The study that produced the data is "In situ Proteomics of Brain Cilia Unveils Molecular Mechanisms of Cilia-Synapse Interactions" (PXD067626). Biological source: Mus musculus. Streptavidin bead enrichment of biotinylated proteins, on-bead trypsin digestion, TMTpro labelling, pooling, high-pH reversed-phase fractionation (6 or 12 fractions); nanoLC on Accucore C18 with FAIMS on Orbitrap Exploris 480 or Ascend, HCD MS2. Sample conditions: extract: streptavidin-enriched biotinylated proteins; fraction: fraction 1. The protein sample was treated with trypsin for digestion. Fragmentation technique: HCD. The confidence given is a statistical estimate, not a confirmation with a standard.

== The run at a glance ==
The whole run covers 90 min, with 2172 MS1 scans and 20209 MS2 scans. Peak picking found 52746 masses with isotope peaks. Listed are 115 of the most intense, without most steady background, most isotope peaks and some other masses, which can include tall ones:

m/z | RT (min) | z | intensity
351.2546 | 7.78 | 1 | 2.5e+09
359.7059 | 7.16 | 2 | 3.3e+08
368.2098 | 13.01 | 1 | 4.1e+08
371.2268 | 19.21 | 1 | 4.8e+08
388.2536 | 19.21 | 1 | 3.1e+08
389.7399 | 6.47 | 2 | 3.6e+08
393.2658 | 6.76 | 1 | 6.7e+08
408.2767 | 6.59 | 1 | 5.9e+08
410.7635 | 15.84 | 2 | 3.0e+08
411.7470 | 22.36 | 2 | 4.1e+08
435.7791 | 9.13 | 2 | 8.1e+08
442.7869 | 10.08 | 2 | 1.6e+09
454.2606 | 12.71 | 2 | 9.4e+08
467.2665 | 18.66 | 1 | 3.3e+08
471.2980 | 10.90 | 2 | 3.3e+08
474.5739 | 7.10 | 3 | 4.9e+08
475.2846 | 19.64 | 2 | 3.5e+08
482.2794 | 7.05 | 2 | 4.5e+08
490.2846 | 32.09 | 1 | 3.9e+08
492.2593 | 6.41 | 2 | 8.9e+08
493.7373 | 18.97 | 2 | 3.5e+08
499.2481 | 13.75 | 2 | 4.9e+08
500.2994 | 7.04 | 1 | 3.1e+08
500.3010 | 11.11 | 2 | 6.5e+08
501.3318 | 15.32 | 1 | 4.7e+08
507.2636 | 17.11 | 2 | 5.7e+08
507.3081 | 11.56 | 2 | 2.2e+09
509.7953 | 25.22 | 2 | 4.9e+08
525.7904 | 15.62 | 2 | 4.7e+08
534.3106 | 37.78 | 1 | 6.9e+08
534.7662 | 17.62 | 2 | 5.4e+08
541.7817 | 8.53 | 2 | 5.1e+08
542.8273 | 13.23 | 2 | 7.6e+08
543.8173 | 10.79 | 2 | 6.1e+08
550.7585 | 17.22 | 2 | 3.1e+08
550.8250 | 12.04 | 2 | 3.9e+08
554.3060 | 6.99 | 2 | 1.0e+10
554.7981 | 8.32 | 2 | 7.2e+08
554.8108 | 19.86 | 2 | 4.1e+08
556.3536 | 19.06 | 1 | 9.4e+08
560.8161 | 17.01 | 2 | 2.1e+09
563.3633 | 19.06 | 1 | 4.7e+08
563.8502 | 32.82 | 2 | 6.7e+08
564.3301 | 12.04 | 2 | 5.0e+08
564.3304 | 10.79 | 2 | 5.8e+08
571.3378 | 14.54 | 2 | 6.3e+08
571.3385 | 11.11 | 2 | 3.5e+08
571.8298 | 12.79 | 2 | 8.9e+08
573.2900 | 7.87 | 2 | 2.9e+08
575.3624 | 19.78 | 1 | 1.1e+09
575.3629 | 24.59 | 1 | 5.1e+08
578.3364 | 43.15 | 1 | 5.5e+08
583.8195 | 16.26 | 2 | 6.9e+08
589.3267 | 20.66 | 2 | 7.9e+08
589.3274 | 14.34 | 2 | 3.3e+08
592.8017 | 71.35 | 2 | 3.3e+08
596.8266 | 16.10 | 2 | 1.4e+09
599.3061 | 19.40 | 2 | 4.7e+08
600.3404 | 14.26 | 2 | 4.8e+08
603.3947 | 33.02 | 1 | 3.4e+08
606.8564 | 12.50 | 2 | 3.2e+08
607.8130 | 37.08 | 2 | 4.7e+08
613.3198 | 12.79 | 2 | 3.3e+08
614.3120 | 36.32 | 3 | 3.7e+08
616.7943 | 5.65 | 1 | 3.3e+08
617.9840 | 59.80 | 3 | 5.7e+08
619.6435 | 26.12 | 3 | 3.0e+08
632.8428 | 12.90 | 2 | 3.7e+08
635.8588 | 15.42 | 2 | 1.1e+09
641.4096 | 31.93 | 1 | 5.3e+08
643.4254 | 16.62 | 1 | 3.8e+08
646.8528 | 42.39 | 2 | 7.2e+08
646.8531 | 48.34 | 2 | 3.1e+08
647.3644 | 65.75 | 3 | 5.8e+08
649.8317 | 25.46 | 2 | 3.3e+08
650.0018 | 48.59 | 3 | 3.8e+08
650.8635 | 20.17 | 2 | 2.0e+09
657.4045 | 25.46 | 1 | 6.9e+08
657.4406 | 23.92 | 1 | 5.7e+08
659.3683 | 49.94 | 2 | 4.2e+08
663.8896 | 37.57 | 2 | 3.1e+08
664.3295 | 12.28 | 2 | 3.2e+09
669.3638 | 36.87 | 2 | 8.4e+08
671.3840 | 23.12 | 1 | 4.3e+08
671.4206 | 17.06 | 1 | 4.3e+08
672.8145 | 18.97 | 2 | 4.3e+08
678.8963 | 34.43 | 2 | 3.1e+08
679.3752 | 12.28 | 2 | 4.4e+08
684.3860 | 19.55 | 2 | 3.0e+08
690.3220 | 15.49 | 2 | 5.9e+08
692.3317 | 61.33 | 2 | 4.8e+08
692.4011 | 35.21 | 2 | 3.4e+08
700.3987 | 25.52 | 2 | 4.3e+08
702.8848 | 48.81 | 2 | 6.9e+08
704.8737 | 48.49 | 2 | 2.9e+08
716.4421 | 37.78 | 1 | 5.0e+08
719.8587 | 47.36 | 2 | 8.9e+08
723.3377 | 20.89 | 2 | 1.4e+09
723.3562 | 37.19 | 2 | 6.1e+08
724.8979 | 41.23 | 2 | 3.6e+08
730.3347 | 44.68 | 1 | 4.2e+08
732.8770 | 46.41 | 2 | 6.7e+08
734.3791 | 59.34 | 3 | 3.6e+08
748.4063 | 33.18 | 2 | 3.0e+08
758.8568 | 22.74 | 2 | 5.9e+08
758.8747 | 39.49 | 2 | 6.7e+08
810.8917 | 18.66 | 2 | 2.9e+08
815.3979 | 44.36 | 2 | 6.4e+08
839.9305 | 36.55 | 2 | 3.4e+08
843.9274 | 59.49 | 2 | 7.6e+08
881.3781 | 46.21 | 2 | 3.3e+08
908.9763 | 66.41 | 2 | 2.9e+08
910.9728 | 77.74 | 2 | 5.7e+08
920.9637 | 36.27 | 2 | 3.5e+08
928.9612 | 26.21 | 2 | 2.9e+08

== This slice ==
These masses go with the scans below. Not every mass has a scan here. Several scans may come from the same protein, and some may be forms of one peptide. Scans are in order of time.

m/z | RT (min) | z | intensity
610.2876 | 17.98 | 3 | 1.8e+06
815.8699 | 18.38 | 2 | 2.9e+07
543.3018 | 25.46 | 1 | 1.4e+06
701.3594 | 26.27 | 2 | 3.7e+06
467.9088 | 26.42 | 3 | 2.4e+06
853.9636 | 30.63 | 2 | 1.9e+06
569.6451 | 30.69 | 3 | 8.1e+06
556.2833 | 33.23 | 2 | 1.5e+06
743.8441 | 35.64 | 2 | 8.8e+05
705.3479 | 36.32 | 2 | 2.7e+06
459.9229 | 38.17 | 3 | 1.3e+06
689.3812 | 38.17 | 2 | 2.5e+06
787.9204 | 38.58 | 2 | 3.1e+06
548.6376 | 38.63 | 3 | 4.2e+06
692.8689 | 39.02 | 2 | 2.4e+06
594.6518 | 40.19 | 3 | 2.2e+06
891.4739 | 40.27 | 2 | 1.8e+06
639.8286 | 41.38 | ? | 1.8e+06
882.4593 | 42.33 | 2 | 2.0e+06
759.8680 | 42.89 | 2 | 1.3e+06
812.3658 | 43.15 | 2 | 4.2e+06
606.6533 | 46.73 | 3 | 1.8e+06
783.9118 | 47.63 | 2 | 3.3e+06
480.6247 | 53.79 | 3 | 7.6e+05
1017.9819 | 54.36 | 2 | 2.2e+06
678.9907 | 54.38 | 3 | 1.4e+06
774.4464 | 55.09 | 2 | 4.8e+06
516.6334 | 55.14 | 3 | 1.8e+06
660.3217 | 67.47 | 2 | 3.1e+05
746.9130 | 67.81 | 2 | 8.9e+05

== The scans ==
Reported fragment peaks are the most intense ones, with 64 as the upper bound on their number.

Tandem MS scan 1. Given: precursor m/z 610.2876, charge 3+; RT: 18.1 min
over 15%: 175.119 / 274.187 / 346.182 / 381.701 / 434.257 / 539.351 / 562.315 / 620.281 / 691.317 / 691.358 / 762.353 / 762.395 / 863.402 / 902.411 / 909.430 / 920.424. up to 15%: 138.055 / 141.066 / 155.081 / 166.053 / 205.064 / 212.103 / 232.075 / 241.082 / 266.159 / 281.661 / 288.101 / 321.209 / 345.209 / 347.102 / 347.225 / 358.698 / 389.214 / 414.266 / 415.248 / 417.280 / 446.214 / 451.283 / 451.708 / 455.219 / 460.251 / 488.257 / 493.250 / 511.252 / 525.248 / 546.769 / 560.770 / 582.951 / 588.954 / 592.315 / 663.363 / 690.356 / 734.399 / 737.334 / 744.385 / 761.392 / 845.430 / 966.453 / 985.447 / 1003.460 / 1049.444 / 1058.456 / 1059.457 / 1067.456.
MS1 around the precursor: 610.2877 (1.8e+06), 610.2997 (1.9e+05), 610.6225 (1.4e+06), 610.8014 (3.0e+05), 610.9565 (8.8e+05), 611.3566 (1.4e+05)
Ranked matches: {"(tmtpro)-EQEAM(ox)GTAAC(cam)ADVR": "99%"}
From: Vacuolar protein sorting-associated protein 52 homolog (Vps52, Q8C754)
Ion assignments:
175.12: y1
274.19: y2
389.21: y3
460.25: y4
620.28: y5
691.32: y6
762.35: y7
863.40: y8
920.42: y9
1067.46: y10
434.26: b1
562.32: b2
691.36: b3
762.40: b4
909.43: b5
966.45: b6
902.41: y9-18
451.71: y9-18^2+
1003.46: y10-64
1049.44: y10-18
744.39: b4-18
845.43: b5-64
663.36: a3
734.40: a4
588.95: precursor-64^3+
205.06: internal M(ox)G
232.08: internal AC(cam)
347.10: internal C(cam)AD

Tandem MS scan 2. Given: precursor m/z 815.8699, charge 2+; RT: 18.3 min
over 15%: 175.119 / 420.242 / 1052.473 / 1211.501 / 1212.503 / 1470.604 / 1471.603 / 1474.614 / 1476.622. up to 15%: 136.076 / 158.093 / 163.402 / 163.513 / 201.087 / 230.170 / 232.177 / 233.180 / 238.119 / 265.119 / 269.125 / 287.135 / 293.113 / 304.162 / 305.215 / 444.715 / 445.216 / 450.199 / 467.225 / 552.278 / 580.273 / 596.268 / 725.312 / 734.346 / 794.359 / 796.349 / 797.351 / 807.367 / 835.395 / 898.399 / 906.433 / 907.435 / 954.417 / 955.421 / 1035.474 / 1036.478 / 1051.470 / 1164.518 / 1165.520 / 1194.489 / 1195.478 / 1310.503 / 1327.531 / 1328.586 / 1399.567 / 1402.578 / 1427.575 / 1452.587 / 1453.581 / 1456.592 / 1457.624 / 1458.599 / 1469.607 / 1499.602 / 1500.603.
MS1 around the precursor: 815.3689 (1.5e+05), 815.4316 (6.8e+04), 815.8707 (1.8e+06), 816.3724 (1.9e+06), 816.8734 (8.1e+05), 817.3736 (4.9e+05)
Ranked matches: {"(tmtpro)-DC(cam)PGTAEEYER": "99%"}
From: Cytoplasmic FMR1-interacting protein 2 (Cyfip2, Q5SQX6)
Ion assignments:
175.12: y1
304.16: y2
467.23: y3
596.27: y4
725.31: y5
796.35: y6
954.42: y8
1051.47: y9
1211.50: y10
420.24: b1
580.27: b2
734.35: b4
835.40: b5
906.43: b6
1035.47: b7
1164.52: b8
158.09: y1-17
287.14: y2-17
450.20: y3-17
552.28: a2
136.08: imm(Y)
305.22: tag ion
907.44: b6 iso1

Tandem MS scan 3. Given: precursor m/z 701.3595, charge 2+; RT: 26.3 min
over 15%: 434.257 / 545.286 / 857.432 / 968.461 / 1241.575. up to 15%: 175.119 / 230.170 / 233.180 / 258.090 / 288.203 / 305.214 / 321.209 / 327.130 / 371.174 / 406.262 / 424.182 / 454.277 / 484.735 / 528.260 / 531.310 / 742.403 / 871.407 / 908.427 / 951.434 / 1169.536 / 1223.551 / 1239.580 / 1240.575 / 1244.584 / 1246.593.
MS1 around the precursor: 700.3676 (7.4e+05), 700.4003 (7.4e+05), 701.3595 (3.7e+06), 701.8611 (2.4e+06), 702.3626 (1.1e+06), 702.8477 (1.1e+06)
Ranked matches: {"(tmtpro)-EPPNDPC(cam)LR": "99%"}
From: Cytoplasmic FMR1-interacting protein 2 (Cyfip2, Q5SQX6)
Ion assignments:
175.12: y1
288.20: y2
545.29: y4
871.41: y7
968.46: y8
484.74: y8^2+
434.26: b1
531.31: b2
742.40: b4
857.43: b5
528.26: y4-17
951.43: y8-17
406.26: a1
258.09: internal PC(cam)
327.13: internal PND
371.17: internal PC(cam)L
424.18: internal PPND
305.21: tag ion

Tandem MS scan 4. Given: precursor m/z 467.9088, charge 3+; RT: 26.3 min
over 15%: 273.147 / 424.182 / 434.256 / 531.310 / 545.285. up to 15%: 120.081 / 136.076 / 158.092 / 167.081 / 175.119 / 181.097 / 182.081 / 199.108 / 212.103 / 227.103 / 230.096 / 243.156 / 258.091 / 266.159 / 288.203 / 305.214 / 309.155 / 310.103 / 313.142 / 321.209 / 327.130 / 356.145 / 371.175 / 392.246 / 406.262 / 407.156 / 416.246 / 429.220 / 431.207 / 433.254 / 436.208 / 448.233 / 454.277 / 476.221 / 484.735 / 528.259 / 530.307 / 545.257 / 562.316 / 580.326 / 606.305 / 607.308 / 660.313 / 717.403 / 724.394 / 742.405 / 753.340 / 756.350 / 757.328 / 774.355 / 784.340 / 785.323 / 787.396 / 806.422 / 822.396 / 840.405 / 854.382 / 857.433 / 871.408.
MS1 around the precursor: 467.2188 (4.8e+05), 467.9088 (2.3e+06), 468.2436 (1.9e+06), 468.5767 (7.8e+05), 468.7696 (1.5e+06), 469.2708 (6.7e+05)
Same neutral mass as scan 3, in a different charge state and at about the same time. Shared peaks include that scan's b2, b4, b5, y1, y2, y4, y7 and y8^2+.
Ranked matches: {"(tmtpro)-EPPNDPC(cam)LR": "99%"}
From: Cytoplasmic FMR1-interacting protein 2 (Cyfip2, Q5SQX6)
Ion assignments:
175.12: y1
288.20: y2
448.23: y3
545.29: y4
273.15: y4^2+
660.31: y5
774.36: y6
871.41: y7
436.21: y7^2+
484.74: y8^2+
434.26: b1
531.31: b2
742.41: b4
857.43: b5
158.09: y1-17
431.21: y3-17
528.26: y4-17
756.35: y6-18
757.33: y6-17
854.38: y7-17
476.22: y8-17^2+
724.39: b4-18
840.41: b5-17
406.26: a1
212.10: internal PN
230.10: internal PC(cam)-28
258.09: internal PC(cam)
309.16: internal PPN
327.13: internal PND
371.18: internal PC(cam)L
424.18: internal PPND
305.21: tag ion

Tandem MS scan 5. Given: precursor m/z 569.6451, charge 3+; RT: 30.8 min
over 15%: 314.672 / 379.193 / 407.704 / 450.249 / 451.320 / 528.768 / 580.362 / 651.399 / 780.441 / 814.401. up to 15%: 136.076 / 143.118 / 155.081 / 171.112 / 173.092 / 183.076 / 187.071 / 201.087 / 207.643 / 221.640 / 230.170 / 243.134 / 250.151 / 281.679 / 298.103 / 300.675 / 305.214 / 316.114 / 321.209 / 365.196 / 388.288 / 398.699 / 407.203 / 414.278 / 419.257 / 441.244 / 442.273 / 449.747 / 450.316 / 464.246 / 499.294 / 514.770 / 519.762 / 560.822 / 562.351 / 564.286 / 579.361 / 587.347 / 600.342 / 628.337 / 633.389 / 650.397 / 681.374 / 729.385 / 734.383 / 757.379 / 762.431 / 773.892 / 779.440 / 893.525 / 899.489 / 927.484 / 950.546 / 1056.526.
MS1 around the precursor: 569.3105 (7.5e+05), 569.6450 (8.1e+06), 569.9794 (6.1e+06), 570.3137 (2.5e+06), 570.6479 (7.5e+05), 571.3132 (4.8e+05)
Ranked matches: {"(tmtpro)-HGEEGIEAEK(tmtpro)": "99%"}
From: Damage-control phosphatase ARMT1 (Armt1, A6H630)
Ion assignments:
451.32: y1
580.36: y2
651.40: y3
780.44: y4
893.53: y5
950.55: y6
442.27: b1
221.64: b1^2+
499.29: b2
250.15: b2^2+
628.34: b3
314.67: b3^2+
757.38: b4
379.19: b4^2+
814.40: b5
407.70: b5^2+
927.48: b6
464.25: b6^2+
1056.53: b7
528.77: b7^2+
564.29: b8^2+
562.35: y2-18
281.68: y2-18^2+
633.39: y3-18
762.43: y4-18
398.70: b5-18^2+
519.76: b7-18^2+
414.28: a1
600.34: a3
729.39: a4
899.49: a6
143.12: internal GI-28
171.11: internal GI
173.09: internal EA-28
183.08: internal EA-18
187.07: internal GE
201.09: internal EA
243.13: internal IE
298.10: internal GEE-18
316.11: internal GEE
305.21: tag ion

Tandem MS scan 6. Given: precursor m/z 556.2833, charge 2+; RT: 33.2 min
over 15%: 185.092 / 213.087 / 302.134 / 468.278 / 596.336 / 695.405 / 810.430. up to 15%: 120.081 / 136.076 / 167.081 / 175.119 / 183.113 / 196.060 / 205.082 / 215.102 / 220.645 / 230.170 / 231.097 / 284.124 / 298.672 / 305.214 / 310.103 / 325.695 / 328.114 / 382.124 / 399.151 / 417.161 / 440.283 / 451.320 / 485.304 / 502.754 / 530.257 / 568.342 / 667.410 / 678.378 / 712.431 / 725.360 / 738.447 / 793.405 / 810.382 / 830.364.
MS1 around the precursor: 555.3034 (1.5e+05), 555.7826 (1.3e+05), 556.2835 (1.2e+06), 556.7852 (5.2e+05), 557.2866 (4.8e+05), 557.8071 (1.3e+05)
Ranked matches: {"(tmtpro)-YQVDPDA": "98%"}
From: Non-selective voltage-gated ion channel VDAC1 (Vdac1, Q60932)
Ion assignments:
205.08: y2
302.13: y3
417.16: y4
468.28: b1
596.34: b2
695.41: b3
810.43: b4
284.12: y3-18
399.15: y4-18
678.38: b3-17
793.41: b4-17
440.28: a1
568.34: a2
667.41: a3
185.09: internal DP-28
213.09: internal DP
215.10: internal VD
328.11: internal DPD
136.08: imm(Y)
305.21: tag ion

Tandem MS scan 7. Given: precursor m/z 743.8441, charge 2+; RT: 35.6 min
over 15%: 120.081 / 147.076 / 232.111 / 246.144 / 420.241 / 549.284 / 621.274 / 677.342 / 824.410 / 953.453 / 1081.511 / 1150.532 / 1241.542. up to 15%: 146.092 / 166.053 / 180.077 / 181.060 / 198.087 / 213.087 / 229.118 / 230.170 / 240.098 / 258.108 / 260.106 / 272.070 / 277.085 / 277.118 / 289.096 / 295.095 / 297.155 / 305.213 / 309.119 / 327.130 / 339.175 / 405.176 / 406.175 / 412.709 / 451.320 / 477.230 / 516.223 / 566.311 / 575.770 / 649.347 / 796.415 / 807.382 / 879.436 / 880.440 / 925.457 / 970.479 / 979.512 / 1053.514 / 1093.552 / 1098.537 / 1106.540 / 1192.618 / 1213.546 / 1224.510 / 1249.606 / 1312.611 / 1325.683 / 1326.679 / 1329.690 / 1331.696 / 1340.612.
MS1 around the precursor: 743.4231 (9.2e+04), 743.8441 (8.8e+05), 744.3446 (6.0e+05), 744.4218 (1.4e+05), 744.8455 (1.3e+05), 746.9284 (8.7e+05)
Ranked matches: {"(tmtpro)-DEQFEQC(cam)VQ": "99%"}
From: Myc box-dependent-interacting protein 1 (Bin1, O08539)
Ion assignments:
147.08: y1
246.14: y2
406.18: y3
420.24: b1
549.28: b2
677.34: b3
824.41: b4
953.45: b5
1081.51: b6
1241.54: b7
1340.61: b8
229.12: y2-17
516.22: y4-18
807.38: b4-17
1224.51: b7-17
649.35: a3
796.42: a4
925.46: a5
1053.51: a6
1213.55: a7
1312.61: a8
232.11: internal C(cam)V-28
240.10: internal EQ-18
258.11: internal EQ
260.11: internal C(cam)V
277.12: internal FE
289.10: internal QC(cam)
405.18: internal EQF
120.08: imm(F)
305.21: tag ion

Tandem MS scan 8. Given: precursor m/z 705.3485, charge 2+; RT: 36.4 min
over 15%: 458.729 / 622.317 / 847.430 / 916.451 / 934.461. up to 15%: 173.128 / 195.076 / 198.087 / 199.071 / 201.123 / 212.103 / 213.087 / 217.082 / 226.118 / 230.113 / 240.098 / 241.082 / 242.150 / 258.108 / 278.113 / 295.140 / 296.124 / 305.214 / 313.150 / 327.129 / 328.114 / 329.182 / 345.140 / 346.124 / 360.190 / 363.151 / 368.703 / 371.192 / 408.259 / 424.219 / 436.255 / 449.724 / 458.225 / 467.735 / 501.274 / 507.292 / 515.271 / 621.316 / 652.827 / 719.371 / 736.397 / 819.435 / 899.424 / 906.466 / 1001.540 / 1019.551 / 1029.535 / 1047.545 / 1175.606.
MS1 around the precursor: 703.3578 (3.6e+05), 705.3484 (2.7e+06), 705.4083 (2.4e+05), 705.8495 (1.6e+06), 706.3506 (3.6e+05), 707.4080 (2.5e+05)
Ranked matches: {"(tmtpro)-MADPQSIQES": "99%"}
From: Cytoplasmic FMR1-interacting protein 2 (Cyfip2, Q5SQX6) (or a close relative)
Ion assignments:
363.15: y3
436.26: b1
507.29: b2
622.32: b3
719.37: b4
847.43: b5
934.46: b6
1047.55: b7
1175.61: b8
217.08: y2-18
345.14: y3-18
346.12: y3-17
458.23: y4-18
916.45: b6-18
1029.54: b7-18
408.26: a1
819.44: a5
906.47: a6
1019.55: a7
173.13: internal SI-28
201.12: internal SI
213.09: internal DP
226.12: internal PQ
230.11: internal QE-28
240.10: internal QE-18
242.15: internal IQ
258.11: internal QE
295.14: internal PQS-18
313.15: internal PQS
329.18: internal QSI
371.19: internal IQE
305.21: tag ion

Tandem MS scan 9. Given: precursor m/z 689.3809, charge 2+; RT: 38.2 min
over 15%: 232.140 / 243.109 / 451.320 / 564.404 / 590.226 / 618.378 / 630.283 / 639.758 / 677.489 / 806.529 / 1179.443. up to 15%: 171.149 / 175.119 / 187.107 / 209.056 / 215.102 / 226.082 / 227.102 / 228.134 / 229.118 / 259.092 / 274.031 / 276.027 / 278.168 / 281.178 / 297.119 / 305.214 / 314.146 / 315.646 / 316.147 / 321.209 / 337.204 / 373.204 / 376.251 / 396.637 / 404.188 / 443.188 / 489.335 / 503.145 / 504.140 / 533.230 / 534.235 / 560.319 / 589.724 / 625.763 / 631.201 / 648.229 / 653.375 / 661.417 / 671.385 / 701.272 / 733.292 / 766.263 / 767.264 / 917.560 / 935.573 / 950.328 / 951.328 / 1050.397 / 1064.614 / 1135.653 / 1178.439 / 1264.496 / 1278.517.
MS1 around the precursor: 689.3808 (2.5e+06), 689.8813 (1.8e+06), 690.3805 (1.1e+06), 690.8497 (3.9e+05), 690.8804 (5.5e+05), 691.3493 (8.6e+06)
Ranked matches: {"NQAEEELIK(tmtpro)": "99%"}
From: Myc box-dependent-interacting protein 1 (Bin1, O08539)
Ion assignments:
451.32: y1
564.40: y2
677.49: y3
806.53: y4
935.57: y5
1064.61: y6
1135.65: y7
243.11: b2
314.15: b3
443.19: b4
701.27: b6
917.56: y5-18
226.08: b2-17
297.12: b3-17
305.21: tag ion

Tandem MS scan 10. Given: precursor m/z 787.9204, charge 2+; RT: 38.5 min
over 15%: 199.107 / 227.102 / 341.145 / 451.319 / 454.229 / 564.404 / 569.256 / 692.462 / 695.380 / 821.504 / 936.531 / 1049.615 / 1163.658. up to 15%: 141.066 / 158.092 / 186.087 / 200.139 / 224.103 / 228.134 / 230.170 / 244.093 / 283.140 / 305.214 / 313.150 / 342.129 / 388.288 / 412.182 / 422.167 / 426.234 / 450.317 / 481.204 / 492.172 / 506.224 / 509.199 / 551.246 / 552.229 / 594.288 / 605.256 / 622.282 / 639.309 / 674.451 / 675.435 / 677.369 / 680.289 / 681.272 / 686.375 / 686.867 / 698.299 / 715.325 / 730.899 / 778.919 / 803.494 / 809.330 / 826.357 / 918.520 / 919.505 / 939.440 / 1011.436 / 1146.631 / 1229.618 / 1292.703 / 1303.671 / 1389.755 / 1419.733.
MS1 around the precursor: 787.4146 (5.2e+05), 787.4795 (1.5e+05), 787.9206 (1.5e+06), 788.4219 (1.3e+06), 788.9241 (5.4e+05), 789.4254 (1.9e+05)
Ranked matches: {"NAPENLDEQIK(tmtpro)": "99%"}
From: Complex I assembly factor ACAD9, mitochondrial (Acad9, Q8JZN5)
Ion assignments:
451.32: y1
564.40: y2
692.46: y3
821.50: y4
936.53: y5
1049.62: y6
1163.66: y7
1292.70: y8
1389.76: y9
695.38: y9^2+
730.90: y10^2+
186.09: b2
283.14: b3
412.18: b4
639.31: b6
1011.44: b9
674.45: y3-18
675.44: y3-17
803.49: y4-18
918.52: y5-18
919.51: y5-17
1146.63: y7-17
686.38: y9-18^2+
686.87: y9-17^2+
509.20: b5-17
622.28: b6-17
158.09: a2
778.92: precursor-18^2+
199.11: internal PE-28
200.14: internal NL-28
227.10: internal PE
228.13: internal NL
244.09: internal EN
341.15: internal PEN
454.23: internal PENL
569.26: internal PENLD
698.30: internal PENLDE
305.21: tag ion

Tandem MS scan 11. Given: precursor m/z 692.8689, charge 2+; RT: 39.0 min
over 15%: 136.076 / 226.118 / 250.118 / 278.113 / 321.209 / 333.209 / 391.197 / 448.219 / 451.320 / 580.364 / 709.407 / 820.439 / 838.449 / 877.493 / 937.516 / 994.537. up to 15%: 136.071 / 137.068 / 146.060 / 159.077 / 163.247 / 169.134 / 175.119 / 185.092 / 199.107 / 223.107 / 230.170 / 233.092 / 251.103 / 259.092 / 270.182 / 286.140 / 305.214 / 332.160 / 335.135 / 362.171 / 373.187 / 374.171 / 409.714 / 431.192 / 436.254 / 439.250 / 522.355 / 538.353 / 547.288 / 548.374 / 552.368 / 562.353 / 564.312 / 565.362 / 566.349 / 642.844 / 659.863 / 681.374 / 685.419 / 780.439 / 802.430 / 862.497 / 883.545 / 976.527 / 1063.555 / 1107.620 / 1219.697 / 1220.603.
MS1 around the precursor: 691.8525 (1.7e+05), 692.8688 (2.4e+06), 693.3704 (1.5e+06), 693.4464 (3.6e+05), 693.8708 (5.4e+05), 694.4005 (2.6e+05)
Ranked matches: {"NYLGVEEEK(tmtpro)": "99%"}
From: Zinc transporter ZIP10 (Slc39a10, Q6P5F6)
Ion assignments:
451.32: y1
580.36: y2
709.41: y3
838.45: y4
937.52: y5
994.54: y6
1107.62: y7
278.11: b2
391.20: b3
448.22: b4
547.29: b5
562.35: y2-18
820.44: y4-18
976.53: y6-18
373.19: b3-18
374.17: b3-17
431.19: b4-17
250.12: a2
259.09: internal EE
270.18: internal LGV
286.14: internal GVE
136.08: imm(Y)
305.21: tag ion

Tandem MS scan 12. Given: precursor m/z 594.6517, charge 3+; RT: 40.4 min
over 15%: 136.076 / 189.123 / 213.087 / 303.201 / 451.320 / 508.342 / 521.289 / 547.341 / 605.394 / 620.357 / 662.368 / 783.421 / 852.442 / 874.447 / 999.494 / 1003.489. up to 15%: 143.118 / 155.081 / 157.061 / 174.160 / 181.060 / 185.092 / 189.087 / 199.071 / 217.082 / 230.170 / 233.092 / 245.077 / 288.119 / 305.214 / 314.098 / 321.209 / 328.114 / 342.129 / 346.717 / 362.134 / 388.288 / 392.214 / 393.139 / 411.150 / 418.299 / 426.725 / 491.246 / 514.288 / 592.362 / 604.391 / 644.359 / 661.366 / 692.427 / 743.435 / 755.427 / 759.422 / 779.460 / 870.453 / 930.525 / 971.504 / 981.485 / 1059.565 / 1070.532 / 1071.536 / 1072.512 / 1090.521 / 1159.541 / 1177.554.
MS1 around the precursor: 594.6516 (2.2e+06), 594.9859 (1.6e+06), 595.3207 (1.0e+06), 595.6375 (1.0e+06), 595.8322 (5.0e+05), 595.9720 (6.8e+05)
Ranked matches: {"(tmtpro)-LEDPDESSPGK(tmtpro)": "99%"}
From: Raftlin-2 (Rftn2, Q8CHX7)
Ion assignments:
451.32: y1
508.34: y2
605.39: y3
303.20: y3^2+
692.43: y4
346.72: y4^2+
779.46: y5
418.30: b1
547.34: b2
662.37: b3
759.42: b4
874.45: b5
1003.49: b6
1090.52: b7
1177.55: b8
644.36: b3-18
1072.51: b7-18
1159.54: b8-18
155.08: internal PG
185.09: internal SP
189.09: internal ES-28
199.07: internal ES-18
213.09: internal DP
217.08: internal ES
245.08: internal ED
328.11: internal DPD
342.13: internal EDP
305.21: tag ion

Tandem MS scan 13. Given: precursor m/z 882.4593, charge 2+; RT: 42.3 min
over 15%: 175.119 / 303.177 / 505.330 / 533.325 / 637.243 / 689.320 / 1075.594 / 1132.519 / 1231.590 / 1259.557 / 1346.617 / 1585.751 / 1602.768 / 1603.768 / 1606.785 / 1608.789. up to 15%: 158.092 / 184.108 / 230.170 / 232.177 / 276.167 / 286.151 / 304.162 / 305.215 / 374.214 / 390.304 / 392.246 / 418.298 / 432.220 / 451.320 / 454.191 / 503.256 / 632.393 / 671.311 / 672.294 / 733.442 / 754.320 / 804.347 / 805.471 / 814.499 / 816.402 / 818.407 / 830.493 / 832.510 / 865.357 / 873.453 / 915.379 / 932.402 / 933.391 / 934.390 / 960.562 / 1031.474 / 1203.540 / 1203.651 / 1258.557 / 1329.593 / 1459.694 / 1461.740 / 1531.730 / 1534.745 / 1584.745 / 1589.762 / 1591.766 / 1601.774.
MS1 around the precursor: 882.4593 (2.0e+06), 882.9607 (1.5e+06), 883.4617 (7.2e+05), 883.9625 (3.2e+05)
Ranked matches: {"(tmtpro)-LDVTVQDQEEQR": "99%"}
From: Ethanolamine kinase 1 (Etnk1, Q9D4V0)
Ion assignments:
175.12: y1
303.18: y2
432.22: y3
689.32: y5
804.35: y6
932.40: y7
1031.47: y8
1132.52: y9
1231.59: y10
1346.62: y11
418.30: b1
533.33: b2
632.39: b3
733.44: b4
832.51: b5
960.56: b6
1075.59: b7
1203.65: b8
1461.74: b10
158.09: y1-17
286.15: y2-17
671.31: y5-18
672.29: y5-17
915.38: y7-17
1329.59: y11-17
814.50: b5-18
390.30: a1
505.33: a2
873.45: precursor-18^2+
305.22: tag ion

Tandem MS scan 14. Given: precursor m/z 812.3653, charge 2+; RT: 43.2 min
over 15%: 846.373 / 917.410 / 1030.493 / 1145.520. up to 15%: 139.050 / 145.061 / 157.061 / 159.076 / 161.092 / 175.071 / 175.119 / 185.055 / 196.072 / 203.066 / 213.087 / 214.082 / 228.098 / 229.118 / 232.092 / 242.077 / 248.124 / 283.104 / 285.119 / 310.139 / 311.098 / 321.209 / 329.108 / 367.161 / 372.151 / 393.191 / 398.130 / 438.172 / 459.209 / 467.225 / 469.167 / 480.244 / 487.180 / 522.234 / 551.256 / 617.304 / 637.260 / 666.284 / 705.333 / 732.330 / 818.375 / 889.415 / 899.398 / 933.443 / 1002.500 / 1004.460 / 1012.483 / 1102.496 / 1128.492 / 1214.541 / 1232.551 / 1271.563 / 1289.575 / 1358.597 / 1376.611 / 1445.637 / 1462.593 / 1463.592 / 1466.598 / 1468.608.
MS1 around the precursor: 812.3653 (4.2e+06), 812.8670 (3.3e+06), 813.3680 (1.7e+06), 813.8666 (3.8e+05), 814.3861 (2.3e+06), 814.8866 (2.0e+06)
Ranked matches: {"(tmtpro)-FQYEDDEMSR": "90%"}
From: Telomere length regulation protein TEL2 homolog (Telo2, Q9DC40)
Ion assignments:
175.12: y1
393.19: y3
522.23: y4
637.26: y5
1102.50: b6

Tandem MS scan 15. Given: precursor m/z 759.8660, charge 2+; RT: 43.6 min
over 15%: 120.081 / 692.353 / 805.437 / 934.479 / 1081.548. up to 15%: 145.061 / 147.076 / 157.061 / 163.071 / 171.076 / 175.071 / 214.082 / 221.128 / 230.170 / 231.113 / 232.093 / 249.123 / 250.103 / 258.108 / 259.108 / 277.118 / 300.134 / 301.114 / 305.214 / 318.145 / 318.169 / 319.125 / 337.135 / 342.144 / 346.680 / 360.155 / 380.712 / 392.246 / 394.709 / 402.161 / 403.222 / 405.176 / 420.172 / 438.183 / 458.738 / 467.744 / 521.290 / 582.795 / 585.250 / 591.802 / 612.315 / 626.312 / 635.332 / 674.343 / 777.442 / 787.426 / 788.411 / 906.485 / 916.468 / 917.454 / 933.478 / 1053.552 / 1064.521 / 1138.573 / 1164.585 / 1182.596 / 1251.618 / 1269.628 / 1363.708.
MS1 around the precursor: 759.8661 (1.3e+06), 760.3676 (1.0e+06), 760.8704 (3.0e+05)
Ranked matches: {"(tmtpro)-SENGLEFTSSGS": "99%"}
From: Non-selective voltage-gated ion channel VDAC1 (Vdac1, Q60932)
Ion assignments:
163.07: y2
250.10: y3
337.14: y4
438.18: y5
585.25: y6
392.25: b1
521.29: b2
635.33: b3
692.35: b4
805.44: b5
934.48: b6
1081.55: b7
1182.60: b8
1269.63: b9
145.06: y2-18
232.09: y3-18
319.13: y4-18
420.17: y5-18
674.34: b4-18
787.43: b5-18
788.41: b5-17
916.47: b6-18
917.45: b6-17
1064.52: b7-17
1164.59: b8-18
1251.62: b9-18
777.44: a5
906.49: a6
1053.55: a7
147.08: internal SS-28
157.06: internal SS-18
175.07: internal SS
221.13: internal FT-28
231.11: internal FT-18
249.12: internal FT
259.11: internal EF-18
277.12: internal EF
301.11: internal ENG
120.08: imm(F)
305.21: tag ion

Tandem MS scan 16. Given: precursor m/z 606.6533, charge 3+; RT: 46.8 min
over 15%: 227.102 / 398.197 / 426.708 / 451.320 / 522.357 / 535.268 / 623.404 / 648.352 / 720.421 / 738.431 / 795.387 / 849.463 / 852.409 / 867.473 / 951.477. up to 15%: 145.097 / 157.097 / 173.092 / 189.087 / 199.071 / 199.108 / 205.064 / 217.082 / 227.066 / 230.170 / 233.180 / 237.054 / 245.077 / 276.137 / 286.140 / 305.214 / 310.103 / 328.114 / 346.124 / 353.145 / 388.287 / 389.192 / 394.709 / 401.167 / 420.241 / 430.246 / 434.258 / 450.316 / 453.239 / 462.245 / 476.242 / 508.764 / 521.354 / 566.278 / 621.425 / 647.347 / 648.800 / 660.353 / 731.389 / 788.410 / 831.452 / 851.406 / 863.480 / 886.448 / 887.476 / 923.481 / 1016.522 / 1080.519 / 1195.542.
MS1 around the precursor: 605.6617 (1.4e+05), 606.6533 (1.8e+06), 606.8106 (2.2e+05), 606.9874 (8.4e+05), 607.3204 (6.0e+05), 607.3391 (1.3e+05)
Ranked matches: {"(tmtpro)-DDLM(ox)GVEDTAK(tmtpro)": "99%"}
From: Vacuolar protein sorting-associated protein 52 homolog (Vps52, Q8C754)
Ion assignments:
451.32: y1
522.36: y2
623.40: y3
738.43: y4
867.47: y5
420.24: b1
535.27: b2
648.35: b3
795.39: b4
852.41: b5
951.48: b6
1080.52: b7
1195.54: b8
720.42: y4-18
849.46: y5-18
731.39: b4-64
788.41: b5-64
887.48: b6-64
1016.52: b7-64
923.48: a6
145.10: internal TA-28
157.10: internal GV
173.09: internal TA
189.09: internal DT-28
199.07: internal DT-18
205.06: internal M(ox)G
217.08: internal DT
227.07: internal ED-18
245.08: internal ED
286.14: internal GVE
328.11: internal EDT-18
346.12: internal EDT
401.17: internal GVED
305.21: tag ion

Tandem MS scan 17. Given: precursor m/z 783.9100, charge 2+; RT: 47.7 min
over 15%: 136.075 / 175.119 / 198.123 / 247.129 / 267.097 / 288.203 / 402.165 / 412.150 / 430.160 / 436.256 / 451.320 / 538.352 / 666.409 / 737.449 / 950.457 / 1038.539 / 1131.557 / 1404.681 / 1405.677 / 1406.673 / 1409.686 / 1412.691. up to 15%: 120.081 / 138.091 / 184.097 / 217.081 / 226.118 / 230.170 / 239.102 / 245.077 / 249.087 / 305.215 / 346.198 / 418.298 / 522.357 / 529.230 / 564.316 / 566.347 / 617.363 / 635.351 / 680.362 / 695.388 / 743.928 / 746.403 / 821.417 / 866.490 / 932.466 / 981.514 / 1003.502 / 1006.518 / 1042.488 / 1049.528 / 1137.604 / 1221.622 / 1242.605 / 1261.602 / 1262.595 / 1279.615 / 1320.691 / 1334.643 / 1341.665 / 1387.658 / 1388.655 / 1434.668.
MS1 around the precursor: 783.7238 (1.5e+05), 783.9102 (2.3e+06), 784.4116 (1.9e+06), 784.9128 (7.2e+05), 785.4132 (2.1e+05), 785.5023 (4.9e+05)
Ranked matches: {"(tmtpro)-MQAGEEVTELR": "99%"}
From: RNA-binding protein 26 (Rbm26, Q6NZN0)
Ion assignments:
175.12: y1
288.20: y2
617.36: y5
746.40: y6
932.47: y8
1003.50: y9
1131.56: y10
436.26: b1
564.32: b2
635.35: b3
821.42: b5
950.46: b6
1049.53: b7
1279.62: b9
1261.60: b9-18
1262.60: b9-17
305.22: tag ion

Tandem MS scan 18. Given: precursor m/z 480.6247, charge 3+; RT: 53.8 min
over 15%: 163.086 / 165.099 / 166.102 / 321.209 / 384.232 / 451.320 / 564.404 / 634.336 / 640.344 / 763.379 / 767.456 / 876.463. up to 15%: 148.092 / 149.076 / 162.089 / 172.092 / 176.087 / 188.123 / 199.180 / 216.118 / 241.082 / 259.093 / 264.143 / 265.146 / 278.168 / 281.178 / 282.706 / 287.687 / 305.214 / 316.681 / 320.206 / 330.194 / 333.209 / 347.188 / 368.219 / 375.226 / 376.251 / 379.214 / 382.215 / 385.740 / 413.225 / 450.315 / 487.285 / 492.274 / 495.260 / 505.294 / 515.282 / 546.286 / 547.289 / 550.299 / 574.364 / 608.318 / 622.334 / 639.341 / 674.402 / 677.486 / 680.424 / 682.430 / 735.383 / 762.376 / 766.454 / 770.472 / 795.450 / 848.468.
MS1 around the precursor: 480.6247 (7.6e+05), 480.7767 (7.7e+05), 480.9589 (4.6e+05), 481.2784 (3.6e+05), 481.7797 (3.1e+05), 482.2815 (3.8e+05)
Against scan 9, the neutral mass is about 62.11 Da heavier. Recurring here: scan 9's y1, y2 and y3. Moved by the same mass: that scan's b3 to 376.25 (b1 here), b4 to 505.29 (b2 here), b6 to 763.38 (b4 here).
Ranked matches: {"(tmtpro)-AEEELIK(tmtpro)": "98%"}
From: Myc box-dependent-interacting protein 1 (Bin1, O08539) (or a close relative)
Ion assignments:
451.32: y1
564.40: y2
282.71: y2^2+
677.49: y3
376.25: b1
505.29: b2
634.34: b3
763.38: b4
876.46: b5
487.29: b2-18
735.38: a4
848.47: a5
305.21: tag ion

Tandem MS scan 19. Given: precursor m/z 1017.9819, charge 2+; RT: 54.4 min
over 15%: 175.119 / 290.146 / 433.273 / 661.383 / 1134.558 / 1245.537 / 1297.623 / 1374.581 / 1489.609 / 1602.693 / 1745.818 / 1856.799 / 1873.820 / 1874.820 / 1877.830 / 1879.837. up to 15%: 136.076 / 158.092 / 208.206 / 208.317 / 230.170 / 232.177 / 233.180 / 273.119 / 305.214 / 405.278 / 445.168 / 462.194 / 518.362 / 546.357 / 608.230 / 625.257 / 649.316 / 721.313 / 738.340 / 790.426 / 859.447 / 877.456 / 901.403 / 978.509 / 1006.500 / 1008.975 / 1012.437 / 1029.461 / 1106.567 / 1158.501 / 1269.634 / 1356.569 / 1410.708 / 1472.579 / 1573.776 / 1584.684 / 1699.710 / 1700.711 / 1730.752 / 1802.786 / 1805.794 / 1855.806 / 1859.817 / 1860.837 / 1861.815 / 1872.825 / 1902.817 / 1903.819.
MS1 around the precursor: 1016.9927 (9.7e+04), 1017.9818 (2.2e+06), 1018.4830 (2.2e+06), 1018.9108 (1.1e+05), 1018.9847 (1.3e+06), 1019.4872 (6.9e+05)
Ranked matches: {"(tmtpro)-QLDESEQYLYGDDR": "99%"}
From: Kinesin-associated protein 3 (Kifap3, P70188)
Ion assignments:
175.12: y1
290.15: y2
462.19: y4
625.26: y5
738.34: y6
901.40: y7
1029.46: y8
1158.50: y9
1245.54: y10
1374.58: y11
1489.61: y12
1602.69: y13
433.27: b1
546.36: b2
661.38: b3
790.43: b4
877.46: b5
1006.50: b6
1134.56: b7
1297.62: b8
1410.71: b9
1573.78: b10
1745.82: b12
1860.84: b13
158.09: y1-17
273.12: y2-17
445.17: y4-17
608.23: y5-17
721.31: y6-17
1012.44: y8-17
1356.57: y11-18
1472.58: y12-17
1584.68: y13-18
859.45: b5-18
405.28: a1
518.36: a2
978.51: a6
1106.57: a7
1269.63: a8
1008.98: precursor-18^2+
136.08: imm(Y)
305.21: tag ion

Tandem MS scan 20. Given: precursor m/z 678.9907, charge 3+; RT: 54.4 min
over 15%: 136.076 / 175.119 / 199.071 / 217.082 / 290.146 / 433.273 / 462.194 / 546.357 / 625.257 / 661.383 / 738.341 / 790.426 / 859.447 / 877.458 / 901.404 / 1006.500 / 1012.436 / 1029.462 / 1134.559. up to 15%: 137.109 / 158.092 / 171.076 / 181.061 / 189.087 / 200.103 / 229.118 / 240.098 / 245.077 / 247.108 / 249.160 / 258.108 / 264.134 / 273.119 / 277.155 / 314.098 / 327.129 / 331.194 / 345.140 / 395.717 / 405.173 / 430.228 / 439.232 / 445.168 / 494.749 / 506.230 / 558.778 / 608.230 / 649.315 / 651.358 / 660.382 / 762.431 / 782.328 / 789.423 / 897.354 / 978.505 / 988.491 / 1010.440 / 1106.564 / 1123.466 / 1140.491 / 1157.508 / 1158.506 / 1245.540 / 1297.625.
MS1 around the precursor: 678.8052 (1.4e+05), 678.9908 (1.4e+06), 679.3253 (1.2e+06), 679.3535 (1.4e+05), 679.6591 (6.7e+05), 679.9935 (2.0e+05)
Same neutral mass as scan 19, at another charge and at about the same time. The peaks in common include scan 19's y2, y4, y5, y6, y7, y8, y9 and y10.
Ranked matches: {"(tmtpro)-QLDESEQYLYGDDR": "99%"}
From: Kinesin-associated protein 3 (Kifap3, P70188)
Ion assignments:
175.12: y1
290.15: y2
405.17: y3
462.19: y4
625.26: y5
738.34: y6
901.40: y7
1029.46: y8
1158.51: y9
1245.54: y10
433.27: b1
546.36: b2
661.38: b3
790.43: b4
877.46: b5
1006.50: b6
1134.56: b7
1297.63: b8
158.09: y1-17
273.12: y2-17
445.17: y4-17
608.23: y5-17
1012.44: y8-17
506.23: y8-18^2+
1140.49: y9-18
859.45: b5-18
988.49: b6-18
762.43: a4
978.51: a6
1106.56: a7
189.09: internal ES-28
199.07: internal ES-18
217.08: internal ES
229.12: internal LD
240.10: internal EQ-18
245.08: internal DE
249.16: internal YL-28
258.11: internal EQ
277.16: internal YL
327.13: internal SEQ-18
345.14: internal SEQ
136.08: imm(Y)

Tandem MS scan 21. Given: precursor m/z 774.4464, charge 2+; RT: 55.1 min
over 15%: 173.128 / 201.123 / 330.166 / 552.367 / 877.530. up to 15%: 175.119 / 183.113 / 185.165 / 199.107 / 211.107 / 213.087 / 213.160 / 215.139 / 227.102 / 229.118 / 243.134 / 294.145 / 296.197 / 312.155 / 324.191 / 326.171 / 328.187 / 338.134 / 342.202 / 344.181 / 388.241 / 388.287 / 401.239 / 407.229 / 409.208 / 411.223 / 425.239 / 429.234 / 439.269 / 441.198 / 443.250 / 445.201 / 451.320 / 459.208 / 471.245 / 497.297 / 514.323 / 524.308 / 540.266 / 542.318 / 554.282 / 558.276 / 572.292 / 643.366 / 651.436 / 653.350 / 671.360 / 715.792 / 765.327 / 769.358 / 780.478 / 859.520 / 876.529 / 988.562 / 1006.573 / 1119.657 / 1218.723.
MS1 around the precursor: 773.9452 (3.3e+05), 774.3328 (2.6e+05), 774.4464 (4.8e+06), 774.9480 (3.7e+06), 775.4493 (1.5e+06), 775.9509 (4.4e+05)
Ranked matches: {"TVEVLEPEVTK(tmtpro)": "99%"}
From: Cytoplasmic FMR1-interacting protein 2 (Cyfip2, Q5SQX6) (or a close relative)
Ion assignments:
451.32: y1
552.37: y2
651.44: y3
780.48: y4
877.53: y5
439.27: y5^2+
1006.57: y6
1119.66: y7
1218.72: y8
201.12: b2
330.17: b3
429.23: b4
542.32: b5
671.36: b6
859.52: y5-18
988.56: y6-18
183.11: b2-18
312.16: b3-18
411.22: b4-18
524.31: b5-18
653.35: b6-18
173.13: a2
401.24: a4
514.32: a5
643.37: a6
185.17: internal VL-28
199.11: internal EP-28
211.11: internal VE-18
213.16: internal VL
215.14: internal LE-28
227.10: internal EP
229.12: internal VE
243.13: internal LE
324.19: internal EVL-18
326.17: internal PEV
328.19: internal VEV
342.20: internal EVL
471.25: internal EVLE

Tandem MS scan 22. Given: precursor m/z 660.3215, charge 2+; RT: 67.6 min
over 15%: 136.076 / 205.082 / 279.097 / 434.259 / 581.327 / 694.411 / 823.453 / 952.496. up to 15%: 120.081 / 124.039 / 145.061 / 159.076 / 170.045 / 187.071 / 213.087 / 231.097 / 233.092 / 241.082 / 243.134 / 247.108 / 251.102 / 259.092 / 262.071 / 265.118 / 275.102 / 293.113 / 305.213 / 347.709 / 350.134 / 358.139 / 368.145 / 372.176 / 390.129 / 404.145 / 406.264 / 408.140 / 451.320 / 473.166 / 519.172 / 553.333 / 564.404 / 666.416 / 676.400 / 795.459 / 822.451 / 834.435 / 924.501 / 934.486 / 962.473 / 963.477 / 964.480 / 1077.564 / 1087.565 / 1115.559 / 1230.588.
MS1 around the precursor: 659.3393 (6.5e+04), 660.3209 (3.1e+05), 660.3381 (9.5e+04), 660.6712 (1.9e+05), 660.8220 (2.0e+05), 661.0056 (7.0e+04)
Ranked matches: {"(tmtpro)-EFLEEYDA": "99%"}
From: Zinc transporter ZIP10 (Slc39a10, Q6P5F6)
Ion assignments:
205.08: y2
368.15: y3
434.26: b1
581.33: b2
694.41: b3
823.45: b4
952.50: b5
1115.56: b6
1230.59: b7
187.07: y2-18
350.13: y3-18
676.40: b3-18
934.49: b5-18
406.26: a1
553.33: a2
666.42: a3
795.46: a4
924.50: a5
1087.57: a6
231.10: internal EE-28
241.08: internal EE-18
243.13: internal LE
251.10: internal YD-28
259.09: internal EE
265.12: internal EY-28
275.10: internal EY-18
279.10: internal YD
293.11: internal EY
372.18: internal LEE
390.13: internal EYD-18
408.14: internal EYD
120.08: imm(F)
136.08: imm(Y)
305.21: tag ion

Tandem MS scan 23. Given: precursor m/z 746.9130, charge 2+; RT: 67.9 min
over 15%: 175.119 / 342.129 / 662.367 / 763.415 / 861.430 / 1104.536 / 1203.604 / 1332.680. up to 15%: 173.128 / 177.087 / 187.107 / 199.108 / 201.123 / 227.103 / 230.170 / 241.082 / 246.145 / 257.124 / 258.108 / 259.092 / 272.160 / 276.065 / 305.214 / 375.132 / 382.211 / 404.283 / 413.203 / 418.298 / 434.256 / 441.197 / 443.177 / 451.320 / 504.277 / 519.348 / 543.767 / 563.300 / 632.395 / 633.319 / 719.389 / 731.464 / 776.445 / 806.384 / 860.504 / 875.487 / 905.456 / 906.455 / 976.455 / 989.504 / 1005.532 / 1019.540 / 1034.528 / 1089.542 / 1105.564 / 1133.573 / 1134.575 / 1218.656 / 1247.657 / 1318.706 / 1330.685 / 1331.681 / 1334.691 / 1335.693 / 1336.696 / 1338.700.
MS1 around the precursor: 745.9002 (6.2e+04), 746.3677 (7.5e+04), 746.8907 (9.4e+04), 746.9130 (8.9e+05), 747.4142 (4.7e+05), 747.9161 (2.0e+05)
Ranked matches: {"(tmtpro)-VLDVEETIDR": "90%"}
From: Coiled-coil domain containing 85A (Ccdc85a, F6TRJ8)
Ion assignments:
175.12: y1
504.28: y4
633.32: y5
861.43: y7
976.46: y8
1089.54: y9
404.28: b1
632.40: b3
731.46: b4
860.50: b5
1318.71: b9
305.21: tag ion

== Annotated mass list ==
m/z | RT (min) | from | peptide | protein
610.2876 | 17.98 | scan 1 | (tmtpro)-EQEAM(ox)GTAAC(cam)ADVR | Vps52
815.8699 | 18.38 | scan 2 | (tmtpro)-DC(cam)PGTAEEYER | Cyfip2
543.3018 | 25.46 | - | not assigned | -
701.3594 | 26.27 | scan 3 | (tmtpro)-EPPNDPC(cam)LR | Cyfip2
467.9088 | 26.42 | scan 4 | (tmtpro)-EPPNDPC(cam)LR | Cyfip2
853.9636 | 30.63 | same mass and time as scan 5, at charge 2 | (tmtpro)-HGEEGIEAEK(tmtpro) | Armt1
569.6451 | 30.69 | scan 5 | (tmtpro)-HGEEGIEAEK(tmtpro) | Armt1
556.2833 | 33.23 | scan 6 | (tmtpro)-YQVDPDA | Vdac1
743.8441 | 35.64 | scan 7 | (tmtpro)-DEQFEQC(cam)VQ | Bin1
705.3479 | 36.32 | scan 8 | (tmtpro)-MADPQSIQES | Cyfip2 (or a close relative)
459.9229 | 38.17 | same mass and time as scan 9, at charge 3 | NQAEEELIK(tmtpro) | Bin1
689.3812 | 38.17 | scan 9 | NQAEEELIK(tmtpro) | Bin1
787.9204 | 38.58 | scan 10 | NAPENLDEQIK(tmtpro) | Acad9
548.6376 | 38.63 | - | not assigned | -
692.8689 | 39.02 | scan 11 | NYLGVEEEK(tmtpro) | Slc39a10
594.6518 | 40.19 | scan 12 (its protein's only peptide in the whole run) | (tmtpro)-LEDPDESSPGK(tmtpro) | Rftn2 (rests on one peptide)
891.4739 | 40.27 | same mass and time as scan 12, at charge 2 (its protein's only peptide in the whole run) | (tmtpro)-LEDPDESSPGK(tmtpro) | Rftn2 (rests on one peptide)
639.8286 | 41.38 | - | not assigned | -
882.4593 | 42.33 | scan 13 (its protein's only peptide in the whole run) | (tmtpro)-LDVTVQDQEEQR | Etnk1 (rests on one peptide)
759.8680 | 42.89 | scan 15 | (tmtpro)-SENGLEFTSSGS | Vdac1
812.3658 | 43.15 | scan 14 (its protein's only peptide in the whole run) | (tmtpro)-FQYEDDEMSR | Telo2 (rests on one peptide)
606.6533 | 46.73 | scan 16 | (tmtpro)-DDLM(ox)GVEDTAK(tmtpro) | Vps52
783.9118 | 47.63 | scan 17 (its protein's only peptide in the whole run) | (tmtpro)-MQAGEEVTELR | Rbm26 (rests on one peptide)
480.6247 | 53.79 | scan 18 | (tmtpro)-AEEELIK(tmtpro) | Bin1 (or a close relative)
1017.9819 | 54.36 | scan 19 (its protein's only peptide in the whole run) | (tmtpro)-QLDESEQYLYGDDR | Kifap3 (rests on one peptide)
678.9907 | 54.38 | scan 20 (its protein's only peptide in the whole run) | (tmtpro)-QLDESEQYLYGDDR | Kifap3 (rests on one peptide)
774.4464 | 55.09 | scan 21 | TVEVLEPEVTK(tmtpro) | Cyfip2 (or a close relative)
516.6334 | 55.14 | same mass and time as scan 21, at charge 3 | TVEVLEPEVTK(tmtpro) | Cyfip2 (or a close relative)
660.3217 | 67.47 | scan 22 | (tmtpro)-EFLEEYDA | Slc39a10
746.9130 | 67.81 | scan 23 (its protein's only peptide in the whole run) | (tmtpro)-VLDVEETIDR | Ccdc85a (rests on one peptide)

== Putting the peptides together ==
- Scans 1 and 16: 2 peptides of Vacuolar protein sorting-associated protein 52 homolog (Vps52, Q8C754). These scans cover residues 211-224 and 319-329 of its 723 residues.
- Scans 2, 3, 4, 8 and 21: 4 peptides of Cytoplasmic FMR1-interacting protein 2 (Cyfip2, Q5SQX6). These scans cover residues 111-121, 198-207, 426-436 and 525-533 of its 1253 residues. 2 of the peptides could also come from a close relative.
- Scans 6 and 15: 2 peptides of Non-selective voltage-gated ion channel VDAC1 (Vdac1, Q60932). These scans cover residues 48-59 and 238-244 of its 296 residues.
- Scans 7, 9 and 18: 3 peptides of Myc box-dependent-interacting protein 1 (Bin1, O08539). These scans cover residues 41-49 and 203-211 of its 588 residues. 1 of the peptides could also come from a close relative.
- Scans 11 and 22: 2 peptides of Zinc transporter ZIP10 (Slc39a10, Q6P5F6). These scans cover residues 489-496 and 597-605 of its 833 residues.